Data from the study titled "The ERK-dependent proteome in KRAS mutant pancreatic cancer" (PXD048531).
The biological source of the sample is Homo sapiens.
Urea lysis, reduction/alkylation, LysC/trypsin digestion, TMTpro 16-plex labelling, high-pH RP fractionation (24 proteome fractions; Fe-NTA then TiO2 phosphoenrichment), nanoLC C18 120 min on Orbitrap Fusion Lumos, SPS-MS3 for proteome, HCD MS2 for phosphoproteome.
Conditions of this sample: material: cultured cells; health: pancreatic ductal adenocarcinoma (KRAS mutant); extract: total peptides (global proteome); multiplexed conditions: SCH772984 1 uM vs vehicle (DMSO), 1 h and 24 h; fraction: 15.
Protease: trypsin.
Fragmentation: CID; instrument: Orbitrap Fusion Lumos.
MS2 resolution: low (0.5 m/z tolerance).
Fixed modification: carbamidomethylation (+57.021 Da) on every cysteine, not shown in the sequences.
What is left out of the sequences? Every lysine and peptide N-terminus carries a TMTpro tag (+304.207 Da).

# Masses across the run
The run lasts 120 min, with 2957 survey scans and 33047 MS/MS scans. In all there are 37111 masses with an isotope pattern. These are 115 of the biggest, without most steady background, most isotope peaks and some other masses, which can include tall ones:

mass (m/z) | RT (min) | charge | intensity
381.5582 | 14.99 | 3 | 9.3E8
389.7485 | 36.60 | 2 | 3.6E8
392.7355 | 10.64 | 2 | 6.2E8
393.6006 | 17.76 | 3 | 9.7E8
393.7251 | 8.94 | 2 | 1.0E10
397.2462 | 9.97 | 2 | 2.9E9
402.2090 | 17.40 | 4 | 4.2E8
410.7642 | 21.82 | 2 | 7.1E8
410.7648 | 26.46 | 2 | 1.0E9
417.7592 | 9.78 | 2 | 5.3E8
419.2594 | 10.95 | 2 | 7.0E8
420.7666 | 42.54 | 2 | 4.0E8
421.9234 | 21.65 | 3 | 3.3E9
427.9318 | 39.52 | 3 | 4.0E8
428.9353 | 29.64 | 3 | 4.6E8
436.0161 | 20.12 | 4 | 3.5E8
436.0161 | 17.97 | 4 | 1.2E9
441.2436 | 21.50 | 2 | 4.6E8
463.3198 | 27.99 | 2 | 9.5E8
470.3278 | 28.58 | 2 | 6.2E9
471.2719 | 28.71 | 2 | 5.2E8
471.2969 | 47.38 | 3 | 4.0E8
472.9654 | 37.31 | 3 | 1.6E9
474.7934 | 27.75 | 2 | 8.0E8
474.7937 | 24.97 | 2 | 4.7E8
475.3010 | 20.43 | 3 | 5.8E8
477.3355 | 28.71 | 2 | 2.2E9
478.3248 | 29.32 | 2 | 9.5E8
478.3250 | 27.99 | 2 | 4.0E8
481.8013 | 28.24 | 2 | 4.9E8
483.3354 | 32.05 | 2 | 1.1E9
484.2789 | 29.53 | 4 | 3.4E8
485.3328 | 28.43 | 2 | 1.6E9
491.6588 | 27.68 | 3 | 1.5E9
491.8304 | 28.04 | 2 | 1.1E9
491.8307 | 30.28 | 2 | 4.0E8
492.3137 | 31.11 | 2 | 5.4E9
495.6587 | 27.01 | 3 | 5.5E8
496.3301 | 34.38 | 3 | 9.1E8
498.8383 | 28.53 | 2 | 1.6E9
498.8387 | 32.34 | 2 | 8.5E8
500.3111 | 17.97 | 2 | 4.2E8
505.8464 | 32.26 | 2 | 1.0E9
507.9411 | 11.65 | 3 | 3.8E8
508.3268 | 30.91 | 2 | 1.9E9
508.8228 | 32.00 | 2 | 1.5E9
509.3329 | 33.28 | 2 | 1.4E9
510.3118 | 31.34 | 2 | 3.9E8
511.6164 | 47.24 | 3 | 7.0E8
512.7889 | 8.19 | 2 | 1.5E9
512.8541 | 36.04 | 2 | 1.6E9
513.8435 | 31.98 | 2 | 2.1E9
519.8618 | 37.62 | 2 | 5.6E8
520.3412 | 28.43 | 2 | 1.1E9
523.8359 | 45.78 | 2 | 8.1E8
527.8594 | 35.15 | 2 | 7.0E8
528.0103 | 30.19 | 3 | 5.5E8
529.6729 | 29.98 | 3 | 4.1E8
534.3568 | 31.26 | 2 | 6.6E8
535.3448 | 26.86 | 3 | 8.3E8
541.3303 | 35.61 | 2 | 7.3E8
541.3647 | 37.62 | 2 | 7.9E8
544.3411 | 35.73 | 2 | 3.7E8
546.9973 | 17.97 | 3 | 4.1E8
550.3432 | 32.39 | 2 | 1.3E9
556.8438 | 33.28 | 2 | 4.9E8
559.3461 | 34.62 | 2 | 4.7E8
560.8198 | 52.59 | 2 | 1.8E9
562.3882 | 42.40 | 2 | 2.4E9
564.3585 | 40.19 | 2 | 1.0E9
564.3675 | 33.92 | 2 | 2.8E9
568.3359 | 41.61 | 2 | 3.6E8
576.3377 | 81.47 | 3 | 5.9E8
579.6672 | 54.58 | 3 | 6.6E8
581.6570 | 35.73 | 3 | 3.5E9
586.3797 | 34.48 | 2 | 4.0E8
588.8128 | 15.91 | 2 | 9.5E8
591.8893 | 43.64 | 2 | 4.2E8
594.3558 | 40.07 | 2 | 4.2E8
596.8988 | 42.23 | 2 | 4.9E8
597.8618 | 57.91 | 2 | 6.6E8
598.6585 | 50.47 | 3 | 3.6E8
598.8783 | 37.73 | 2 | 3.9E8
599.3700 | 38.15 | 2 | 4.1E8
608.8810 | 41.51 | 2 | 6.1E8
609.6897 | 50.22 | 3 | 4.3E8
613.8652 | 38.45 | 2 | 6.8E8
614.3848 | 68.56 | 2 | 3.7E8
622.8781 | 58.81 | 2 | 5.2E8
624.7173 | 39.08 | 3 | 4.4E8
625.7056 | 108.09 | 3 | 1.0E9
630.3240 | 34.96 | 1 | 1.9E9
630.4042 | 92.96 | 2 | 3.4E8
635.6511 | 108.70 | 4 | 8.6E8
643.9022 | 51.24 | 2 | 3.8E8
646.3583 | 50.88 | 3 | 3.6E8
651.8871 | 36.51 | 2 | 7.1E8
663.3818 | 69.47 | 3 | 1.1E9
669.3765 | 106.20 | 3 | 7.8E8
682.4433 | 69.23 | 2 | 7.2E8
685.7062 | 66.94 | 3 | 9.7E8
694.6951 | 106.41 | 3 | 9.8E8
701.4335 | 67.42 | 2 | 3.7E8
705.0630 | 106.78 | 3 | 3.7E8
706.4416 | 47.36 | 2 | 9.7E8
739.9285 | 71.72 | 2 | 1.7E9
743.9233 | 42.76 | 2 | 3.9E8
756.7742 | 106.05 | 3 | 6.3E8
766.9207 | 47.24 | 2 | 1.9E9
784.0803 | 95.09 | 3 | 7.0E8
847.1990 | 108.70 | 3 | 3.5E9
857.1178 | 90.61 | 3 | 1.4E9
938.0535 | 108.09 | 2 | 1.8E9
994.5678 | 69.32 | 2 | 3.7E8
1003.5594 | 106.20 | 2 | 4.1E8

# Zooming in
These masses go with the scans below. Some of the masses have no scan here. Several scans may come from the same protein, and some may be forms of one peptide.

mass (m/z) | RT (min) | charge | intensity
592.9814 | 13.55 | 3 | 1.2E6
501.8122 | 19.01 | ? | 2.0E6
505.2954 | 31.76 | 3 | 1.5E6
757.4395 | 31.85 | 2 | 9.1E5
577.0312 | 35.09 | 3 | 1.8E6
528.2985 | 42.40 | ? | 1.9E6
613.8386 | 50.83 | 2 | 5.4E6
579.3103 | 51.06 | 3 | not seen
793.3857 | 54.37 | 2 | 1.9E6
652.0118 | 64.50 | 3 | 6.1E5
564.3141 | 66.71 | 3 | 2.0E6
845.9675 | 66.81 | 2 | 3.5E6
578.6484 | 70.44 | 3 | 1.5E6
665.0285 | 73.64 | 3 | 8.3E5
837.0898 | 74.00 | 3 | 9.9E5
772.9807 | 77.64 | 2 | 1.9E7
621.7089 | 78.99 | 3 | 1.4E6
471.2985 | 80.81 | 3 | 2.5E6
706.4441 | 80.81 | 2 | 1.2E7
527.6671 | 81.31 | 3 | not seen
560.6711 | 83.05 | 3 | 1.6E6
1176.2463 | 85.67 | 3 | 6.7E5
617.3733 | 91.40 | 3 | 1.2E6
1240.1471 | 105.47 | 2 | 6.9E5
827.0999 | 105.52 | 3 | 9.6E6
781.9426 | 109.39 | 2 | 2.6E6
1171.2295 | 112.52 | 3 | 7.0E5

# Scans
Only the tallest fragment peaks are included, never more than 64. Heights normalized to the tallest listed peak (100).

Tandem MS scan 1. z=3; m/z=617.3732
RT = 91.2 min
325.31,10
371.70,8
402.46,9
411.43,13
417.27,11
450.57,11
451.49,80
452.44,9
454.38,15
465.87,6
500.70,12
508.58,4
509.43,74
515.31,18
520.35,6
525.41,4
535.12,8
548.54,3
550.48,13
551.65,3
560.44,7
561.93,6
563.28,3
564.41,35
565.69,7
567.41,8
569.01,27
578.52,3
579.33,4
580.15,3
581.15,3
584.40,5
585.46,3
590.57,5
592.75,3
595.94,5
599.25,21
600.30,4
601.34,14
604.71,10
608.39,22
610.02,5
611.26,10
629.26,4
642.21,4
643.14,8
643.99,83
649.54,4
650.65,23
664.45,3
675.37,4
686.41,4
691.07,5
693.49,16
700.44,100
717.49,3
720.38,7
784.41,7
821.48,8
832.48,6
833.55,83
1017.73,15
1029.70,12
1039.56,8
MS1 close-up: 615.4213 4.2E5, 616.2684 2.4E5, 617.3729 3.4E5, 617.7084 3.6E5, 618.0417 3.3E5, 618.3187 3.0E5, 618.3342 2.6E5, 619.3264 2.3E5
Best match: ALACIPVQELK - very high, 99%
Peak identities: 411.43 is y4^2+ | 417.27 is b5^2+ | 451.49 is y1 | 452.44 is y1 13C | 465.87 is b6^2+ | 509.43 is y6^2+ | 515.31 is b7^2+ | 560.44 is b3 | 564.41 is y2 | 643.99 is b9^2+ | 693.49 is y3 | 700.44 is b10^2+ | 720.38 is b4 | 821.48 is y4 | 833.55 is b5 | 1017.73 is y6 | 1029.70 is b7

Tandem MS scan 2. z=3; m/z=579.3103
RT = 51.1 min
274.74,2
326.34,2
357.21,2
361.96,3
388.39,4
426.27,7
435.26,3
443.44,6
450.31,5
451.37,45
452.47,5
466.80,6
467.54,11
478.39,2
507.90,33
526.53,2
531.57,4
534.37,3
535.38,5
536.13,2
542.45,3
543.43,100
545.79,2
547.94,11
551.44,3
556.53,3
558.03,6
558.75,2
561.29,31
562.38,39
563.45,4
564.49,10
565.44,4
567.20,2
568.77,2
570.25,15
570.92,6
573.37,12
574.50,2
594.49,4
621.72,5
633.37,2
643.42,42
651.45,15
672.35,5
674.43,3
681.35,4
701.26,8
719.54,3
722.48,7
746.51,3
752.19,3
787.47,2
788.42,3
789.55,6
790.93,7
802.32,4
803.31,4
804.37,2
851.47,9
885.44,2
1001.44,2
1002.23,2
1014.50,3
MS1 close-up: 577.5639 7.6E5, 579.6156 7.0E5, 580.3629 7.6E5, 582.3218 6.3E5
Best match: CSQ[+0.9840]AVYAAEK - high, 95%
Peak identities: 443.44 is y5^2+ | 451.37 is y1 | 452.47 is y1 13C | 507.90 is b6^2+ | 543.43 is b7^2+ | 562.38 is y2-18 | 570.25 is b8-18^2+ or b8-17^2+ | 573.37 is prec-18^3+ | 643.42 is b9^2+ | 651.45 is y3 | 681.35 is b3 | 722.48 is y4 | 851.47 is b5 | 885.44 is y5 | 1014.50 is b6

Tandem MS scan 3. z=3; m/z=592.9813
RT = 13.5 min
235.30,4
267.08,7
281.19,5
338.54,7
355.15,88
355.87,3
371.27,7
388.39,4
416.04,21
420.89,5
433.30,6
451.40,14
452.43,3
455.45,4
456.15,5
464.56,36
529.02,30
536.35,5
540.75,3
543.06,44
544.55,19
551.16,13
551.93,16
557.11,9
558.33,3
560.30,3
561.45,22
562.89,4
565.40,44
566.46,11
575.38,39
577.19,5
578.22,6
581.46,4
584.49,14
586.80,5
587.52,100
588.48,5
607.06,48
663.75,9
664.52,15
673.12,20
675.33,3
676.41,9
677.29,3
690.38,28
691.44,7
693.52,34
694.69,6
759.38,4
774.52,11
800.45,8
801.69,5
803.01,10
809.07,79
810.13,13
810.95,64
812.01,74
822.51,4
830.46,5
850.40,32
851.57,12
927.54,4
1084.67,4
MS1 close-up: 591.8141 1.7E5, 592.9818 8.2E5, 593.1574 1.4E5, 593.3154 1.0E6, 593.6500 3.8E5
Best match: QGAECPHQNK - very high, 99%
Peak identities: 416.04 is y4^2+ | 433.30 is b1 | 451.40 is y1 | 452.43 is y1 13C | 464.56 is y5^2+ | 543.06 is b7^2+ | 544.55 is y6^2+ | 561.45 is b3 | 565.40 is y2 | 566.46 is y2 13C | 607.06 is b8^2+ | 663.75 is b9^2+ or y9-18^2+ | 673.12 is y9^2+ | 676.41 is y3-17 | 677.29 is y3-17 13C | 690.38 is b4 | 691.44 is b4 13C | 693.52 is y3 | 694.69 is y3 13C | 830.46 is y4 | 850.40 is b5 | 851.57 is b5 13C | 927.54 is y5 | 1084.67 is b7

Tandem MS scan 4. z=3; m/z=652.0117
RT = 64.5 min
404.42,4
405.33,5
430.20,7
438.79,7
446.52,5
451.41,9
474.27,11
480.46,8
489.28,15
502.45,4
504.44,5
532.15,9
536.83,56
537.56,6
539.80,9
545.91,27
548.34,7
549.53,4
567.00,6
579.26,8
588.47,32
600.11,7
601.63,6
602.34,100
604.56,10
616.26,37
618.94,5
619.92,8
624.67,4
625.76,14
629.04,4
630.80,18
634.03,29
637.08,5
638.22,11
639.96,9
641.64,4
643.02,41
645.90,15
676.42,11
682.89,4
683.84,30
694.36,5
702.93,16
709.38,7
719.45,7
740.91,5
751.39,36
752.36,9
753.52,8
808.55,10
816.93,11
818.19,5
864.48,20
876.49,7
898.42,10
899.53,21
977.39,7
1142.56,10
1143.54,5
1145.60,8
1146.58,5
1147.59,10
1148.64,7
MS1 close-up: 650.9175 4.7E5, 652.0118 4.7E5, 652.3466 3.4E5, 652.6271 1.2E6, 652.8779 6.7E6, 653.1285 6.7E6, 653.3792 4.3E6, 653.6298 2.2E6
Best match: TQENVTLIYNPSDR - very high, 99%
Peak identities: 474.27 is y4 | 489.28 is y8^2+ or b6^2+ | 536.83 is b7-18^2+ | 539.80 is y9^2+ | 545.91 is b7^2+ | 588.47 is y5 | 602.34 is b8^2+ | 683.84 is b9^2+ | 740.91 is b10^2+ | 751.39 is y6 | 752.36 is y6 13C | 864.48 is y7 | 876.49 is b5

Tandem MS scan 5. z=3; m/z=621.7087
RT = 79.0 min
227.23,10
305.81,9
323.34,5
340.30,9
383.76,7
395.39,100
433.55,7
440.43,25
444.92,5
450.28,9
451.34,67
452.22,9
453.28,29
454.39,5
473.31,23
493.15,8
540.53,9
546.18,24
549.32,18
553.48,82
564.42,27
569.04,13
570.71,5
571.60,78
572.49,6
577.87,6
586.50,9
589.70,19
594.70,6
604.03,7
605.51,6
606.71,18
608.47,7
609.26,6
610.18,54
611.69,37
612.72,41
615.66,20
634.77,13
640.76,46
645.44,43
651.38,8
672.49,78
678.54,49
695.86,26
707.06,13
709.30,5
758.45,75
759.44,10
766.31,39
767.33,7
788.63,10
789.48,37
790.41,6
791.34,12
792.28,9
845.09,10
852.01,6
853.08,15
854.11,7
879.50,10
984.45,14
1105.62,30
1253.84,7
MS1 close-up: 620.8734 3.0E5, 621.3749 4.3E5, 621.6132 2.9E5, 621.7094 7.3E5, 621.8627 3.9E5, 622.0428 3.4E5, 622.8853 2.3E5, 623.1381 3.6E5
Best match: QLVLPELGVHGQLR - very high, 99%
Peak identities: 305.81 is y5^2+ | 383.76 is y7^2+ | 440.43 is y8^2+ | 473.31 is y4 | 540.53 is b7-18^2+ | 546.18 is b2 | 549.32 is b7^2+ | 553.48 is y10^2+ | 569.04 is b8-18^2+ | 577.87 is b8^2+ | 610.18 is y5 or y11^2+ | 615.66 is prec-18^3+ | 645.44 is b3 | 695.86 is b10^2+ | 707.06 is y13-18^2+ | 709.30 is y6 | 758.45 is b4 | 759.44 is b4 13C | 766.31 is y7 | 767.33 is y7 13C | 788.63 is b12^2+ | 845.09 is b13^2+ | 879.50 is y8 | 984.45 is b6 | 1105.62 is y10 | 1253.84 is b9

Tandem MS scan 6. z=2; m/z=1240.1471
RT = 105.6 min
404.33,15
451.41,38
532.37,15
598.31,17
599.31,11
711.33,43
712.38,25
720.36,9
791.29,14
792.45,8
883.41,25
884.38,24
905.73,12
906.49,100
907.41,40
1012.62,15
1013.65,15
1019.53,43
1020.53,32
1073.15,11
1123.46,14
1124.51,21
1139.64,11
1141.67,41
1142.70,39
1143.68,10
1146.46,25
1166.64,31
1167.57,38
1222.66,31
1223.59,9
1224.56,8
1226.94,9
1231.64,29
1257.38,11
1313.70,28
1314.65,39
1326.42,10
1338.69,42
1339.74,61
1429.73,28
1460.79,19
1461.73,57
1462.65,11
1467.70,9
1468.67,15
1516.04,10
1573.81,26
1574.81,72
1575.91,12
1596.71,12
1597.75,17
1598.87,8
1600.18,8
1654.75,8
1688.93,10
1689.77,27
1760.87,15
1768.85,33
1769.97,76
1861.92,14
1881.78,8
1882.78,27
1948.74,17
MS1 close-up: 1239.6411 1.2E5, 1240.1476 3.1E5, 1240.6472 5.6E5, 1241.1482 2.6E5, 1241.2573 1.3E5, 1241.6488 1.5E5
Best match: VQSTADIFGDEEGDLFK - very high, 99%
Peak identities: 404.33 is b1 | 451.41 is y1 | 532.37 is b2 | 598.31 is y2 | 711.33 is y3 | 712.38 is y3 13C | 720.36 is b4 | 883.41 is y5 | 906.49 is b6 | 907.41 is b6 13C | 1012.62 is y6 | 1019.53 is b7 | 1020.53 is b7 13C | 1124.51 is y7-17 | 1141.67 is y7 | 1166.64 is b8 | 1313.70 is y9 | 1338.69 is b10 | 1460.79 is y10 | 1467.70 is b11 | 1573.81 is y11 | 1596.71 is b12 | 1688.93 is y12 | 1768.85 is b14 | 1881.78 is b15

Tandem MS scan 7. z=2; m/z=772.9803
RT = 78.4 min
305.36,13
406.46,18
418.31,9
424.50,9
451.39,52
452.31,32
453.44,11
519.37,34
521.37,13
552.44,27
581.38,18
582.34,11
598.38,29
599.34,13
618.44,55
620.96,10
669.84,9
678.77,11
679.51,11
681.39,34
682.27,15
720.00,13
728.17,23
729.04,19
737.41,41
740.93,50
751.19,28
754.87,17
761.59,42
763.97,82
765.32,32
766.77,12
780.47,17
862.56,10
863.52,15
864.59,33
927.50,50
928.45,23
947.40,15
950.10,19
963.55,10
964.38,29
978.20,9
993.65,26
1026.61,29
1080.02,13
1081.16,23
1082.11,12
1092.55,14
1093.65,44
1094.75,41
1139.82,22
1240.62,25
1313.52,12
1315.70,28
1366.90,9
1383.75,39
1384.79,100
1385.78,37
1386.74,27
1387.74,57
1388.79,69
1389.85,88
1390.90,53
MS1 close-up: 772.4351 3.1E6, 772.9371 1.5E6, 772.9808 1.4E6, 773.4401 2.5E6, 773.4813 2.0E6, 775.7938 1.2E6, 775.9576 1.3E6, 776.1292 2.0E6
Best match: TLVFVETK - low, 55%; TIVFVETK - low, 45%
These differ only by I and L, which have the same mass.
Peak identities (top candidate): 451.39 is y1 | 519.37 is b2 | 552.44 is y2 | 618.44 is b3 | 681.39 is y3 | 682.27 is y3 13C | 763.97 is prec-18^2+ | 780.47 is y4 | 864.59 is b5 | 927.50 is y5 | 928.45 is y5 13C | 993.65 is b6 | 1026.61 is y6 | 1139.82 is y7

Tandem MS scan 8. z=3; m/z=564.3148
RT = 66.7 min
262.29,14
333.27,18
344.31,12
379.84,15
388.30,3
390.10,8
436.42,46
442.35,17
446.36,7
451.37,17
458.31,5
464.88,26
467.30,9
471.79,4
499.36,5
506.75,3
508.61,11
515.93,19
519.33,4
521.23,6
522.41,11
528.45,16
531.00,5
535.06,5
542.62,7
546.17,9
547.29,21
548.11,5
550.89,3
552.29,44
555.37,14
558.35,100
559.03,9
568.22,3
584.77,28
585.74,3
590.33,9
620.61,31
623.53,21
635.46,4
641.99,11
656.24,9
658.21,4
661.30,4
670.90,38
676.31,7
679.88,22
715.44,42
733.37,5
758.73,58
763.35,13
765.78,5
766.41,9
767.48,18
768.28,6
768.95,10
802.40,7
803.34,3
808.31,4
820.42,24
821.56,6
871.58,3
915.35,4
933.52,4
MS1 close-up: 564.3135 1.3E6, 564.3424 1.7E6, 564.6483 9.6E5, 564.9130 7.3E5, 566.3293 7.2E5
Best match: GLDPALGSETLASR - very high, 99%
Peak identities: 262.29 is y2 | 333.27 is y3 | 436.42 is b6^2+ | 446.36 is y4 | 464.88 is b7^2+ | 467.30 is y9^2+ | 508.61 is b8^2+ | 547.29 is y5 | 548.11 is y5 13C | 558.35 is prec-18^3+ | 590.33 is b3 | 623.53 is b10^2+ | 670.90 is b11-18^2+ | 676.31 is y6 | 679.88 is b11^2+ | 715.44 is b12^2+ | 758.73 is b13^2+ or b5 | 763.35 is y7 | 820.42 is y8 | 821.56 is y8 13C | 871.58 is b6 | 933.52 is y9

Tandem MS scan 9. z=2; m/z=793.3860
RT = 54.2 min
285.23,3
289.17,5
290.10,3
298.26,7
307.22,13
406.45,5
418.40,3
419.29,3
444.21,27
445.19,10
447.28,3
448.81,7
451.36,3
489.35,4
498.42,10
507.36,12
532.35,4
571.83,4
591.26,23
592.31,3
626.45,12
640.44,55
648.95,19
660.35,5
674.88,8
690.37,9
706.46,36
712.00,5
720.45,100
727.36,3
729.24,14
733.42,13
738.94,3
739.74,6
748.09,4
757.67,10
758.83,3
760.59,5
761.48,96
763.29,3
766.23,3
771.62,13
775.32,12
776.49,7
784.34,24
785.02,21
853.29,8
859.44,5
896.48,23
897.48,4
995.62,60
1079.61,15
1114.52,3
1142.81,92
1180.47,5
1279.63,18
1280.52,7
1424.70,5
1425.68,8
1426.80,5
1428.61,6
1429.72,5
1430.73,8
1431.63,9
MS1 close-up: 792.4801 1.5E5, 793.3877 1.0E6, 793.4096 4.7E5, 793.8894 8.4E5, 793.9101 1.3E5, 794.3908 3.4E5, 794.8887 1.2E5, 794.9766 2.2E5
Best match: TTPEYVFHCQ - very high, 99%
Peak identities: 289.17 is y2-18 | 307.22 is y2 | 406.45 is b1 | 444.21 is y3 | 445.19 is y3 13C | 489.35 is b2-18 | 507.36 is b2 | 591.26 is y4 | 592.31 is y4 13C | 640.44 is b8^2+ | 690.37 is y5 | 720.45 is b9^2+ | 733.42 is b4 | 784.34 is prec-18^2+ | 853.29 is y6 | 896.48 is b5 | 897.48 is b5 13C | 995.62 is b6 | 1079.61 is y8 | 1142.81 is b7 | 1180.47 is y9 | 1279.63 is b8 | 1280.52 is b8 13C

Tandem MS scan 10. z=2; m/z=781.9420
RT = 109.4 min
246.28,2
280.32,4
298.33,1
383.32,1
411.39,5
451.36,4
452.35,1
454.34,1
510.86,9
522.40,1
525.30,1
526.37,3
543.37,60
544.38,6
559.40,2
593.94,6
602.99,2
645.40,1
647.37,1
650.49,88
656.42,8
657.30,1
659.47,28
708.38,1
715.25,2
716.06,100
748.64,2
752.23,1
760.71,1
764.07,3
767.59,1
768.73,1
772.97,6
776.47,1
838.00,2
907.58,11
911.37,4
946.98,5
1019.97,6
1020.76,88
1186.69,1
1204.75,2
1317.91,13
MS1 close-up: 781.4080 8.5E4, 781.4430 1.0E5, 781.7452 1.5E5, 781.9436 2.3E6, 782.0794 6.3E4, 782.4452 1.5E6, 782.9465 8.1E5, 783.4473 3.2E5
Best match: QLTEMLPSILN - very high, 99%
Peak identities: 246.28 is y2 | 526.37 is y5-17 | 543.37 is y5 | 544.38 is y5 13C | 656.42 is y6 | 657.30 is y6 13C | 772.97 is prec-18^2+ | 907.58 is b5 | 1020.76 is b6 | 1204.75 is b8 | 1317.91 is b9

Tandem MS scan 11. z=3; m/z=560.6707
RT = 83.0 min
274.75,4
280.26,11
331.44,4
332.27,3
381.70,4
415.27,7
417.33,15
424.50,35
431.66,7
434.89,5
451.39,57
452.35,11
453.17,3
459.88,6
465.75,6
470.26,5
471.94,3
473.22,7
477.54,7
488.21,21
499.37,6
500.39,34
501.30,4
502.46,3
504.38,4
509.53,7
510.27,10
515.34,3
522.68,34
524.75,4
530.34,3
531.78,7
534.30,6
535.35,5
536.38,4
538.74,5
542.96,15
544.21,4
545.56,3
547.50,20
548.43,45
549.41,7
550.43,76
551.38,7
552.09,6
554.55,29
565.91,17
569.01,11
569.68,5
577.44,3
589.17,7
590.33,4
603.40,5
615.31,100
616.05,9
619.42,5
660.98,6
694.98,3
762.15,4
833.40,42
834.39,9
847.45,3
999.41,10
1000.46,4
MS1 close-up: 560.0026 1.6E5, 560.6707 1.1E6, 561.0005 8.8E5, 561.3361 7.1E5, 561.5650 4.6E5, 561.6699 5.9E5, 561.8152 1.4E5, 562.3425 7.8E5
Best match: AWAEAPSLVK - very high, 99%
Peak identities: 417.33 is b5^2+ | 424.50 is y5^2+ | 451.39 is y1 | 452.35 is y1 13C | 459.88 is y6^2+ | 500.39 is b7-18^2+ | 534.30 is a2 | 550.43 is y2 | 551.38 is y2 13C | 565.91 is b8^2+ | 615.31 is b9^2+ | 833.40 is b5 | 834.39 is b5 13C | 847.45 is y5 | 999.41 is b7-18 | 1000.46 is b7-18 13C

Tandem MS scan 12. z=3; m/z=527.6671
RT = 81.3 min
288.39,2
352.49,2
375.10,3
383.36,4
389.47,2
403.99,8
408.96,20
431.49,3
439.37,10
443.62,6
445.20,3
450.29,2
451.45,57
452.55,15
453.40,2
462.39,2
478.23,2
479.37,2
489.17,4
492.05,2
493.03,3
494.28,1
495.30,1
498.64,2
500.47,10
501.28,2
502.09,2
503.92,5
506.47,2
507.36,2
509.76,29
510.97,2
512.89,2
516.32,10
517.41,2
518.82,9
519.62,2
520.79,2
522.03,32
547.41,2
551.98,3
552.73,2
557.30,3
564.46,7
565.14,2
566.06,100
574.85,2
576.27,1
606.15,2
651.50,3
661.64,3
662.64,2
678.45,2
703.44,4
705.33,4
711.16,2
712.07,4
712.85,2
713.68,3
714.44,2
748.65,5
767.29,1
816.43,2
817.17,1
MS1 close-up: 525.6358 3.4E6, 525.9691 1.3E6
Best match: VEVALSNIK - very high, 99%
Peak identities: 383.36 is y4^2+ | 408.96 is b5^2+ | 451.45 is y1 | 500.47 is b7-18^2+ | 509.76 is b7^2+ | 522.03 is prec-18^3+ | 564.46 is y2 | 566.06 is b8^2+ | 703.44 is b4 | 816.43 is b5

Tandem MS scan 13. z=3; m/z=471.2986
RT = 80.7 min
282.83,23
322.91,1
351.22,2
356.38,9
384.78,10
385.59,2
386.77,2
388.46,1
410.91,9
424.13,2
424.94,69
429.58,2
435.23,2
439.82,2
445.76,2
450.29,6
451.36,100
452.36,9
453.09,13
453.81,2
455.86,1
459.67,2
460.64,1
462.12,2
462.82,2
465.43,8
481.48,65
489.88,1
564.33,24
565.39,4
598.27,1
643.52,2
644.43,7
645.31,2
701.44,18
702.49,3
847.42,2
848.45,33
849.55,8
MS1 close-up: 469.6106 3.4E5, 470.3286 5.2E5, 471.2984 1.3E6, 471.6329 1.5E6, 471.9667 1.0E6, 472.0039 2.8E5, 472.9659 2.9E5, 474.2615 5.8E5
Best match: EPLGFIK - very high, 98%
Peak identities: 282.83 is y2^2+ | 351.22 is b4^2+ | 356.38 is y3^2+ | 384.78 is y4^2+ | 424.94 is b5^2+ | 451.36 is y1 | 452.36 is y1 13C | 465.43 is prec-18^3+ | 481.48 is b6^2+ | 564.33 is y2 | 565.39 is y2 13C | 644.43 is b3 | 645.31 is b3 13C | 701.44 is b4 | 702.49 is b4 13C | 848.45 is b5 | 849.55 is b5 13C

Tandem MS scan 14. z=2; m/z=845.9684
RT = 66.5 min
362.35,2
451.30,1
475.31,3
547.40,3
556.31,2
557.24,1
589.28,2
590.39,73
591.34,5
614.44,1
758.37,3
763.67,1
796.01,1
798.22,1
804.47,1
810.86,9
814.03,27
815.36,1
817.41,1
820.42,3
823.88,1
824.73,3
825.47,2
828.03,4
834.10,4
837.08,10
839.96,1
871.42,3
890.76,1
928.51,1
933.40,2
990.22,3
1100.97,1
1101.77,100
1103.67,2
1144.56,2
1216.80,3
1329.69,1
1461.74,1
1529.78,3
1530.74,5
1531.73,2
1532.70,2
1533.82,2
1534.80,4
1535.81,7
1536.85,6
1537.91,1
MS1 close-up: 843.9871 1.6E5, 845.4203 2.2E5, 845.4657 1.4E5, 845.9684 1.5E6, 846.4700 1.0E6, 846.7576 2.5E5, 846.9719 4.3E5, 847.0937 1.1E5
Same neutral mass as scan 8, in a different charge state and at about the same time. Recurring here: that scan's b3, b6, y5 and y8.
Best match: GLDPALGSETLASR - very high, 99%
Peak identities: 362.35 is b1 | 475.31 is b2 | 547.40 is y5 | 590.39 is b3 | 591.34 is b3 13C | 758.37 is b5 | 820.42 is y8 | 837.08 is prec-18^2+ | 871.42 is b6 | 1101.77 is y11 | 1144.56 is b9 | 1216.80 is y12

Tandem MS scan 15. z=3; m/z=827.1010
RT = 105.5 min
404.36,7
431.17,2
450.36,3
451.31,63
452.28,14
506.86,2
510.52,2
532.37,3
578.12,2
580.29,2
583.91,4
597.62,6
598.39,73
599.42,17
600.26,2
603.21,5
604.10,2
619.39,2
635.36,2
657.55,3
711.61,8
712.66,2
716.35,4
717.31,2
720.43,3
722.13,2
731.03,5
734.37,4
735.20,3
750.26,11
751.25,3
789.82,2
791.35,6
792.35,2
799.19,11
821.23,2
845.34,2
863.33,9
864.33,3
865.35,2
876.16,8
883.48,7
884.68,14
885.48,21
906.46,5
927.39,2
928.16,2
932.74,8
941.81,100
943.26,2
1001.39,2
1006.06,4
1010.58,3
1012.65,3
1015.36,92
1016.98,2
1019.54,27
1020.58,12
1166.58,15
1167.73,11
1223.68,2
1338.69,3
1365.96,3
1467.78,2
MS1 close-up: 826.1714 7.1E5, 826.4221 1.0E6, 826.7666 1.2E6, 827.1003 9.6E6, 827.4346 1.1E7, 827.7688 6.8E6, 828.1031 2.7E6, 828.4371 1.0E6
Same neutral mass as scan 6, at another charge and at about the same time. The peaks in common include scan 6's b7, b8, b10, b11, y1, y2, y5 and y6.
Best match: VQSTADIFGDEEGDLFK - very high, 99%
Peak identities: 404.36 is b1 | 451.31 is y1 | 452.28 is y1 13C | 532.37 is b2 | 583.91 is b8^2+ | 598.39 is y2 | 599.42 is y2 13C | 619.39 is b3 | 657.55 is y9^2+ | 720.43 is b4 | 731.03 is y10^2+ | 734.37 is b11^2+ | 791.35 is b5 | 792.35 is b5 13C | 799.19 is b12^2+ | 883.48 is y5 | 884.68 is b14^2+ | 906.46 is b6 | 932.74 is b15-18^2+ | 941.81 is b15^2+ | 1006.06 is b16-18^2+ | 1012.65 is y6 | 1015.36 is b16^2+ | 1019.54 is b7 | 1020.58 is b7 13C | 1166.58 is b8 | 1167.73 is b8 13C | 1223.68 is b9 | 1338.69 is b10 | 1467.78 is b11

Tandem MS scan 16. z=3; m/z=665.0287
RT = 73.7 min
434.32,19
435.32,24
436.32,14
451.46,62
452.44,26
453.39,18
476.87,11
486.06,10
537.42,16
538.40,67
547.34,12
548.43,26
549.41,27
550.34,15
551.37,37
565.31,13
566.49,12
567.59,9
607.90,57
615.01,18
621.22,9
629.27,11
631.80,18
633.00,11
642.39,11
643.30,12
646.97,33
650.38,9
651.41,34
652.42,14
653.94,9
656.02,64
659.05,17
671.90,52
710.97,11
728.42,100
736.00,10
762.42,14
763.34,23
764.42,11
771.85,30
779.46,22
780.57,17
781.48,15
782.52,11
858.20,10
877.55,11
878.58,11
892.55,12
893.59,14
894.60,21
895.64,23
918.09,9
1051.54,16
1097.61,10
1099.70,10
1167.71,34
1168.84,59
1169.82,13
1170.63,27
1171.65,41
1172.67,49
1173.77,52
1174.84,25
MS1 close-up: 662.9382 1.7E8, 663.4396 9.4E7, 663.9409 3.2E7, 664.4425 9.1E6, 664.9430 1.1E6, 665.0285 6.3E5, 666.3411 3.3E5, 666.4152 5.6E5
Best match: DYHSYMLQISK - very high, 98%
Peak identities: 434.32 is y1-17 | 451.46 is y1 | 452.44 is y1 13C | 486.06 is b5^2+ | 538.40 is y2 | 551.37 is b6^2+ | 565.31 is b2-18 | 607.90 is b7^2+ | 651.41 is y3 | 652.42 is y3 13C | 671.90 is b8^2+ | 728.42 is b9^2+ | 771.85 is b10^2+ | 779.46 is y4 | 892.55 is y5

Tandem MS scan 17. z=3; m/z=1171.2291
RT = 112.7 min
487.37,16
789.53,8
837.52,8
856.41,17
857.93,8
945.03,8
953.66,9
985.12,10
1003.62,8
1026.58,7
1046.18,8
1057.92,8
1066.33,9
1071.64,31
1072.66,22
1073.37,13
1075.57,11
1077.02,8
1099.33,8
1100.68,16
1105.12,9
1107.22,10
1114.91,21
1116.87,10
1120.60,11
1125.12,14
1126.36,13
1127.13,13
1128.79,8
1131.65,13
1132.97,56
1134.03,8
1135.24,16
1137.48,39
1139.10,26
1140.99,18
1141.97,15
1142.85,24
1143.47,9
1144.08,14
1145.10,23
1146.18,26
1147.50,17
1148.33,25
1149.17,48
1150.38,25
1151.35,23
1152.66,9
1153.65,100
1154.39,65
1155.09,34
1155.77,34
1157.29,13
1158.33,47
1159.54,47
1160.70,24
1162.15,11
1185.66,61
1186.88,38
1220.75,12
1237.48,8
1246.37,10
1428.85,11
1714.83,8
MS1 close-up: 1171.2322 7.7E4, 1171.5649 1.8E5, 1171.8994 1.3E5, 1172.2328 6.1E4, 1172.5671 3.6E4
Best match: not identified

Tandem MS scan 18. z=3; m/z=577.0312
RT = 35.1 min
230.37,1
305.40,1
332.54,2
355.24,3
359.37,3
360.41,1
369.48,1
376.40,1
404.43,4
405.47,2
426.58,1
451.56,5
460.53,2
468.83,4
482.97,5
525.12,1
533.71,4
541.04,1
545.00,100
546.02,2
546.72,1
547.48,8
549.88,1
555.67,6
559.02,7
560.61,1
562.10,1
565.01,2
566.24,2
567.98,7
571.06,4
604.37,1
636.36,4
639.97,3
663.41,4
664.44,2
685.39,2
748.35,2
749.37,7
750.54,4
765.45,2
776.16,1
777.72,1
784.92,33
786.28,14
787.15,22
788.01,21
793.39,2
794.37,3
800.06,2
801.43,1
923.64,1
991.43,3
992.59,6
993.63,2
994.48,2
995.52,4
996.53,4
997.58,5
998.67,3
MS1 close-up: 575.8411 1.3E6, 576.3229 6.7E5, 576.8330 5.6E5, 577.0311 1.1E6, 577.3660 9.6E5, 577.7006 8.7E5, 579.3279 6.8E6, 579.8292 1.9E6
Best match: KQVENAK - very low, 35%; KGGIEGGAK - very low, 30%; none of these - very low, 35%
The fragments do not clearly separate these candidates.
Peak identities (top candidate): 482.97 is b3^2+ | 547.48 is b4^2+ | 636.36 is y3 | 639.97 is b6^2+ | 765.45 is y4 | 992.59 is y6 | 993.63 is y6 13C

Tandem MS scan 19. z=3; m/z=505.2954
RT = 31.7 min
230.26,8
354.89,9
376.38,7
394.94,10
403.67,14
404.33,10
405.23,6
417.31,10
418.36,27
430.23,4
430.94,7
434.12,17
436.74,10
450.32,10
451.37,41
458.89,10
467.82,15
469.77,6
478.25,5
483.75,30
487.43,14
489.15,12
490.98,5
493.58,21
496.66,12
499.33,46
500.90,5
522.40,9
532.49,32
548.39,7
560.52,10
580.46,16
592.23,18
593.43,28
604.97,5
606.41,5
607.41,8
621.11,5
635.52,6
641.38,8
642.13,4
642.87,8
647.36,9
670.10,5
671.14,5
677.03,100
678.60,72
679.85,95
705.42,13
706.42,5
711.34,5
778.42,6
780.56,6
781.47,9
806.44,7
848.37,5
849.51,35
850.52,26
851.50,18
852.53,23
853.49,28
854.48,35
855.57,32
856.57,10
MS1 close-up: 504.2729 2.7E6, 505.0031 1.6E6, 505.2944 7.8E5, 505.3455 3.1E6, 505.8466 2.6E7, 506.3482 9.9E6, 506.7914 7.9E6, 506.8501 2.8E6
Best match: LPYQCPK - high, 95%
Peak identities: 354.89 is y3^2+ | 394.94 is b4-18^2+ | 403.67 is b4^2+ | 418.36 is b1 | 451.37 is y1 | 483.75 is b5^2+ | 487.43 is a2 | 499.33 is prec-18^3+ | 532.49 is b6^2+ | 548.39 is y2 | 678.60 is b3 | 806.44 is b4

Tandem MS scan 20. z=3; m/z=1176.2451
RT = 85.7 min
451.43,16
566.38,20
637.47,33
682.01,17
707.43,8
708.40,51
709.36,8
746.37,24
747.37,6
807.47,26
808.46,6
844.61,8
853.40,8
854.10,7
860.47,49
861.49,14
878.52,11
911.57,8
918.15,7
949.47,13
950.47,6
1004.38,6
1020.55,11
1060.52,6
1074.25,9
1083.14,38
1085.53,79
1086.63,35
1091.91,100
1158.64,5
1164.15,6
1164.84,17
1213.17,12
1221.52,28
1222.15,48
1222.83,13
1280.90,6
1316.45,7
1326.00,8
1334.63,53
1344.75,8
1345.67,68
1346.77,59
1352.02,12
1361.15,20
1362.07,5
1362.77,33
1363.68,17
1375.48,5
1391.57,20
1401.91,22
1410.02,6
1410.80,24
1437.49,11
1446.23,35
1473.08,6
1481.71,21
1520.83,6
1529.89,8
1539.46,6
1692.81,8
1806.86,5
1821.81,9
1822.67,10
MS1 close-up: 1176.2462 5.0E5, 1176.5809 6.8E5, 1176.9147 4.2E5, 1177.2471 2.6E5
Best match: DYYNPQPYPSYEGGAGTPSGTAAAVAADK - very high, 99%
Peak identities: 451.43 is y1 | 566.38 is y2 | 637.47 is y3 | 682.01 is y12^2+ | 708.40 is y4 | 709.36 is y4 13C | 746.37 is b3 | 747.37 is b3 13C | 807.47 is y5 | 808.46 is y5 13C | 844.61 is y17-18^2+ | 853.40 is y17^2+ | 860.47 is b4 | 878.52 is y6 | 911.57 is b12^2+ | 918.15 is y18^2+ | 949.47 is y7 | 950.47 is y7 13C | 1020.55 is y8 | 1074.25 is b17-18^2+ | 1083.14 is b17^2+ | 1085.53 is b6 | 1086.63 is b6 13C | 1091.91 is y21^2+ | 1164.15 is y22-18^2+ | 1221.52 is y23^2+ | 1334.63 is y25^2+ | 1344.75 is y12-18 | 1345.67 is b8 | 1346.77 is b8 13C | 1362.77 is y12 | 1363.68 is y12 13C | 1391.57 is y26^2+ | 1520.83 is y14 | 1529.89 is b28-18^2+ or b10 | 1692.81 is b11 | 1821.81 is b12 | 1822.67 is b12 13C

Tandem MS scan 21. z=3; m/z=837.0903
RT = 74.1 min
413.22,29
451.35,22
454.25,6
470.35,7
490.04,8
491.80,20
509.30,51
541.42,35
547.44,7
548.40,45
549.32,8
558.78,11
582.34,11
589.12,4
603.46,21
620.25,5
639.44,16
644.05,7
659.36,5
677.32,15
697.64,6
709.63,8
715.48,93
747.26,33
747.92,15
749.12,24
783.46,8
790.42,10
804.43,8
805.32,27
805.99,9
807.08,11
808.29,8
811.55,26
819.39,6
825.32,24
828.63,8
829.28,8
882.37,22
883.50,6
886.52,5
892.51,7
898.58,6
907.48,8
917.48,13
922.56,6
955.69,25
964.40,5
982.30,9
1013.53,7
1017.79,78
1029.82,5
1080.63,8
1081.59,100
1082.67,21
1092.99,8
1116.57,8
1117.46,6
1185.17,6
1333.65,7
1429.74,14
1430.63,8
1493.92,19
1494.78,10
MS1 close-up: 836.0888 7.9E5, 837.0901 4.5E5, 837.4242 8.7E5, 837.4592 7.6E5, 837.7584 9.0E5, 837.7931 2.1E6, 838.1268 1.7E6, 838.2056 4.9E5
Best match: M[+15.9949]QEVVANLQYDDGSGMK - high, 90%
Peak identities: 451.35 is y1 | 490.04 is b6^2+ | 582.34 is y2 | 589.12 is y8^2+ | 603.46 is b8^2+ | 639.44 is y3 | 749.12 is b10^2+ | 783.46 is y5 | 790.42 is b4-18 | 898.58 is y6 | 907.48 is b5 | 955.69 is b15-18^2+ | 964.40 is b15^2+ | 1013.53 is y7 | 1333.65 is b9

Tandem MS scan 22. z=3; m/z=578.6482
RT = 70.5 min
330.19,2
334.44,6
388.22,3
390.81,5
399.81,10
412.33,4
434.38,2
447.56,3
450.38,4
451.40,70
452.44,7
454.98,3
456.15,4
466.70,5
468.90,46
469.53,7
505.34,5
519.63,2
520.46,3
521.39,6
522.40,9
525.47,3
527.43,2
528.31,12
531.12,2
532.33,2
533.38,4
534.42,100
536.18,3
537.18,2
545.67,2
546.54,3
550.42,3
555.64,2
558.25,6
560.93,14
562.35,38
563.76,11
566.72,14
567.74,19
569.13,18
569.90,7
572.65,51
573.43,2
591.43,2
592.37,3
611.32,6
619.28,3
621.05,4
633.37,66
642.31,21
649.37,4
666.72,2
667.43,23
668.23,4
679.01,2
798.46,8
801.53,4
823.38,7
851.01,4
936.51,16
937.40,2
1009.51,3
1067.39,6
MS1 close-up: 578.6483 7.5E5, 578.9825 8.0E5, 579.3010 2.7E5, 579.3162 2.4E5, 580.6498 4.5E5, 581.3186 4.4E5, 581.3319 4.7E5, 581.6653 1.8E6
Best match: LM[+15.9949]EEIMSEK - moderate, 75%; none of these - very low, 25%
Peak identities: 399.81 is y4^2+ | 451.40 is y1 | 452.44 is y1 13C | 468.90 is b5^2+ | 534.42 is b6^2+ | 562.35 is y2-18 | 572.65 is prec-18^3+ | 633.37 is b8-18^2+ | 642.31 is b8^2+ | 649.37 is y3-18 | 667.43 is y3 | 668.23 is y3 13C | 798.46 is y4 | 823.38 is b4 | 936.51 is b5 | 937.40 is b5 13C

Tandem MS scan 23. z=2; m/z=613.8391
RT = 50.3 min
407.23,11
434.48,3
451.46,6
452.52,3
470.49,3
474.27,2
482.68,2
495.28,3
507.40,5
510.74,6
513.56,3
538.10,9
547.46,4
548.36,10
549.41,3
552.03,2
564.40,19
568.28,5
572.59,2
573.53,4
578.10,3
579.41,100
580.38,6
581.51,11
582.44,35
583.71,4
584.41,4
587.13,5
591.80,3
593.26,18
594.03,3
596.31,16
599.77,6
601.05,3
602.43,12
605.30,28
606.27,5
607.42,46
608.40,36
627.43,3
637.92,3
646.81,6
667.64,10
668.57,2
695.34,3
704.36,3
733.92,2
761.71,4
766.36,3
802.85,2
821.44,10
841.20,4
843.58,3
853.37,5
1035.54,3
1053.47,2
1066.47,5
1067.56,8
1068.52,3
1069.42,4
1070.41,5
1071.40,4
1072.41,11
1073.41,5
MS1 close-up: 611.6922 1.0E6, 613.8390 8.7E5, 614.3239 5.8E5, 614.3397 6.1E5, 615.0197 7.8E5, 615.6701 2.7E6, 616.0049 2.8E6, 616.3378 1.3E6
Best match: no reliable match

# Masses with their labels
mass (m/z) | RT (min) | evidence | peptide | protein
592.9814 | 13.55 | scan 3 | QGAECPHQNK | CEP192
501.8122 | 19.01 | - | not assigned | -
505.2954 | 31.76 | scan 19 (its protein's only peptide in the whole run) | LPYQCPK | CFI (rests on one peptide)
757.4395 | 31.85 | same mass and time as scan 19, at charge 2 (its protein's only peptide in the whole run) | LPYQCPK | CFI (rests on one peptide)
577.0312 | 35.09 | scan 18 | KQVENAK (only a guess) | -
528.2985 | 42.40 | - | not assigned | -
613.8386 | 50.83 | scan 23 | not assigned | -
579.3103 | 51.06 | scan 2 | CSQ[+0.9840]AVYAAEK | CSRP1
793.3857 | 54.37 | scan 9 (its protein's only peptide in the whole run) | TTPEYVFHCQ | DYNC1I2 (or a close relative) (rests on one peptide)
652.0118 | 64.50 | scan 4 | TQENVTLIYNPSDR | CEP192
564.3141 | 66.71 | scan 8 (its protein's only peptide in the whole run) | GLDPALGSETLASR | KNSTRN (rests on one peptide)
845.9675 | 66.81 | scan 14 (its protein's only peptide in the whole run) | GLDPALGSETLASR | KNSTRN (rests on one peptide)
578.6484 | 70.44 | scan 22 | LM[+15.9949]EEIMSEK (uncertain) | DDX5, if the peptide is right
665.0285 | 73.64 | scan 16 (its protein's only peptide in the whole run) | DYHSYMLQISK | SUPT7L (rests on one peptide)
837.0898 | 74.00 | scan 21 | M[+15.9949]QEVVANLQYDDGSGMK | DDB1
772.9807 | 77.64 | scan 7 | TLVFVETK (I or L uncertain) | DDX5 (or a close relative)
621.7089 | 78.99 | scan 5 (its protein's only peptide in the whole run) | QLVLPELGVHGQLR | MOCS3 (rests on one peptide)
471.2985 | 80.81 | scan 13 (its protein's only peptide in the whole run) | EPLGFIK | SYPL1 (or a close relative) (rests on one peptide)
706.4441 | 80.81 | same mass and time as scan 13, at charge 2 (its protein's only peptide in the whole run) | EPLGFIK | SYPL1 (or a close relative) (rests on one peptide)
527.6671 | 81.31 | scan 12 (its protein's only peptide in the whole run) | VEVALSNIK | CHUK (rests on one peptide)
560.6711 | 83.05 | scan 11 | AWAEAPSLVK | RAI1
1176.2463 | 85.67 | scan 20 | DYYNPQPYPSYEGGAGTPSGTAAAVAADK | RAI1
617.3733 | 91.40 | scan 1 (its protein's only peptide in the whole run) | ALACIPVQELK | NGLY1 (rests on one peptide)
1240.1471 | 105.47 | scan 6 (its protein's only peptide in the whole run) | VQSTADIFGDEEGDLFK | WASHC2A (or a close relative) (rests on one peptide)
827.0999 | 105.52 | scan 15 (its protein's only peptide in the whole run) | VQSTADIFGDEEGDLFK | WASHC2A (or a close relative) (rests on one peptide)
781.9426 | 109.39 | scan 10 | QLTEMLPSILN | BTF3
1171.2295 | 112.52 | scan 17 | not assigned | -

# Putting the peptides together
- Scans 3 and 4: 2 peptides of Centrosomal protein of 192 kDa (CEP192, Q8TEP8). These scans cover residues 392-401 and 1957-1970 of its 2537 residues.
- Scans 11 and 20: 2 peptides of Retinoic acid-induced protein 1 (RAI1, Q7Z5J4). These scans cover residues 49-77 and 625-634 of its 1906 residues.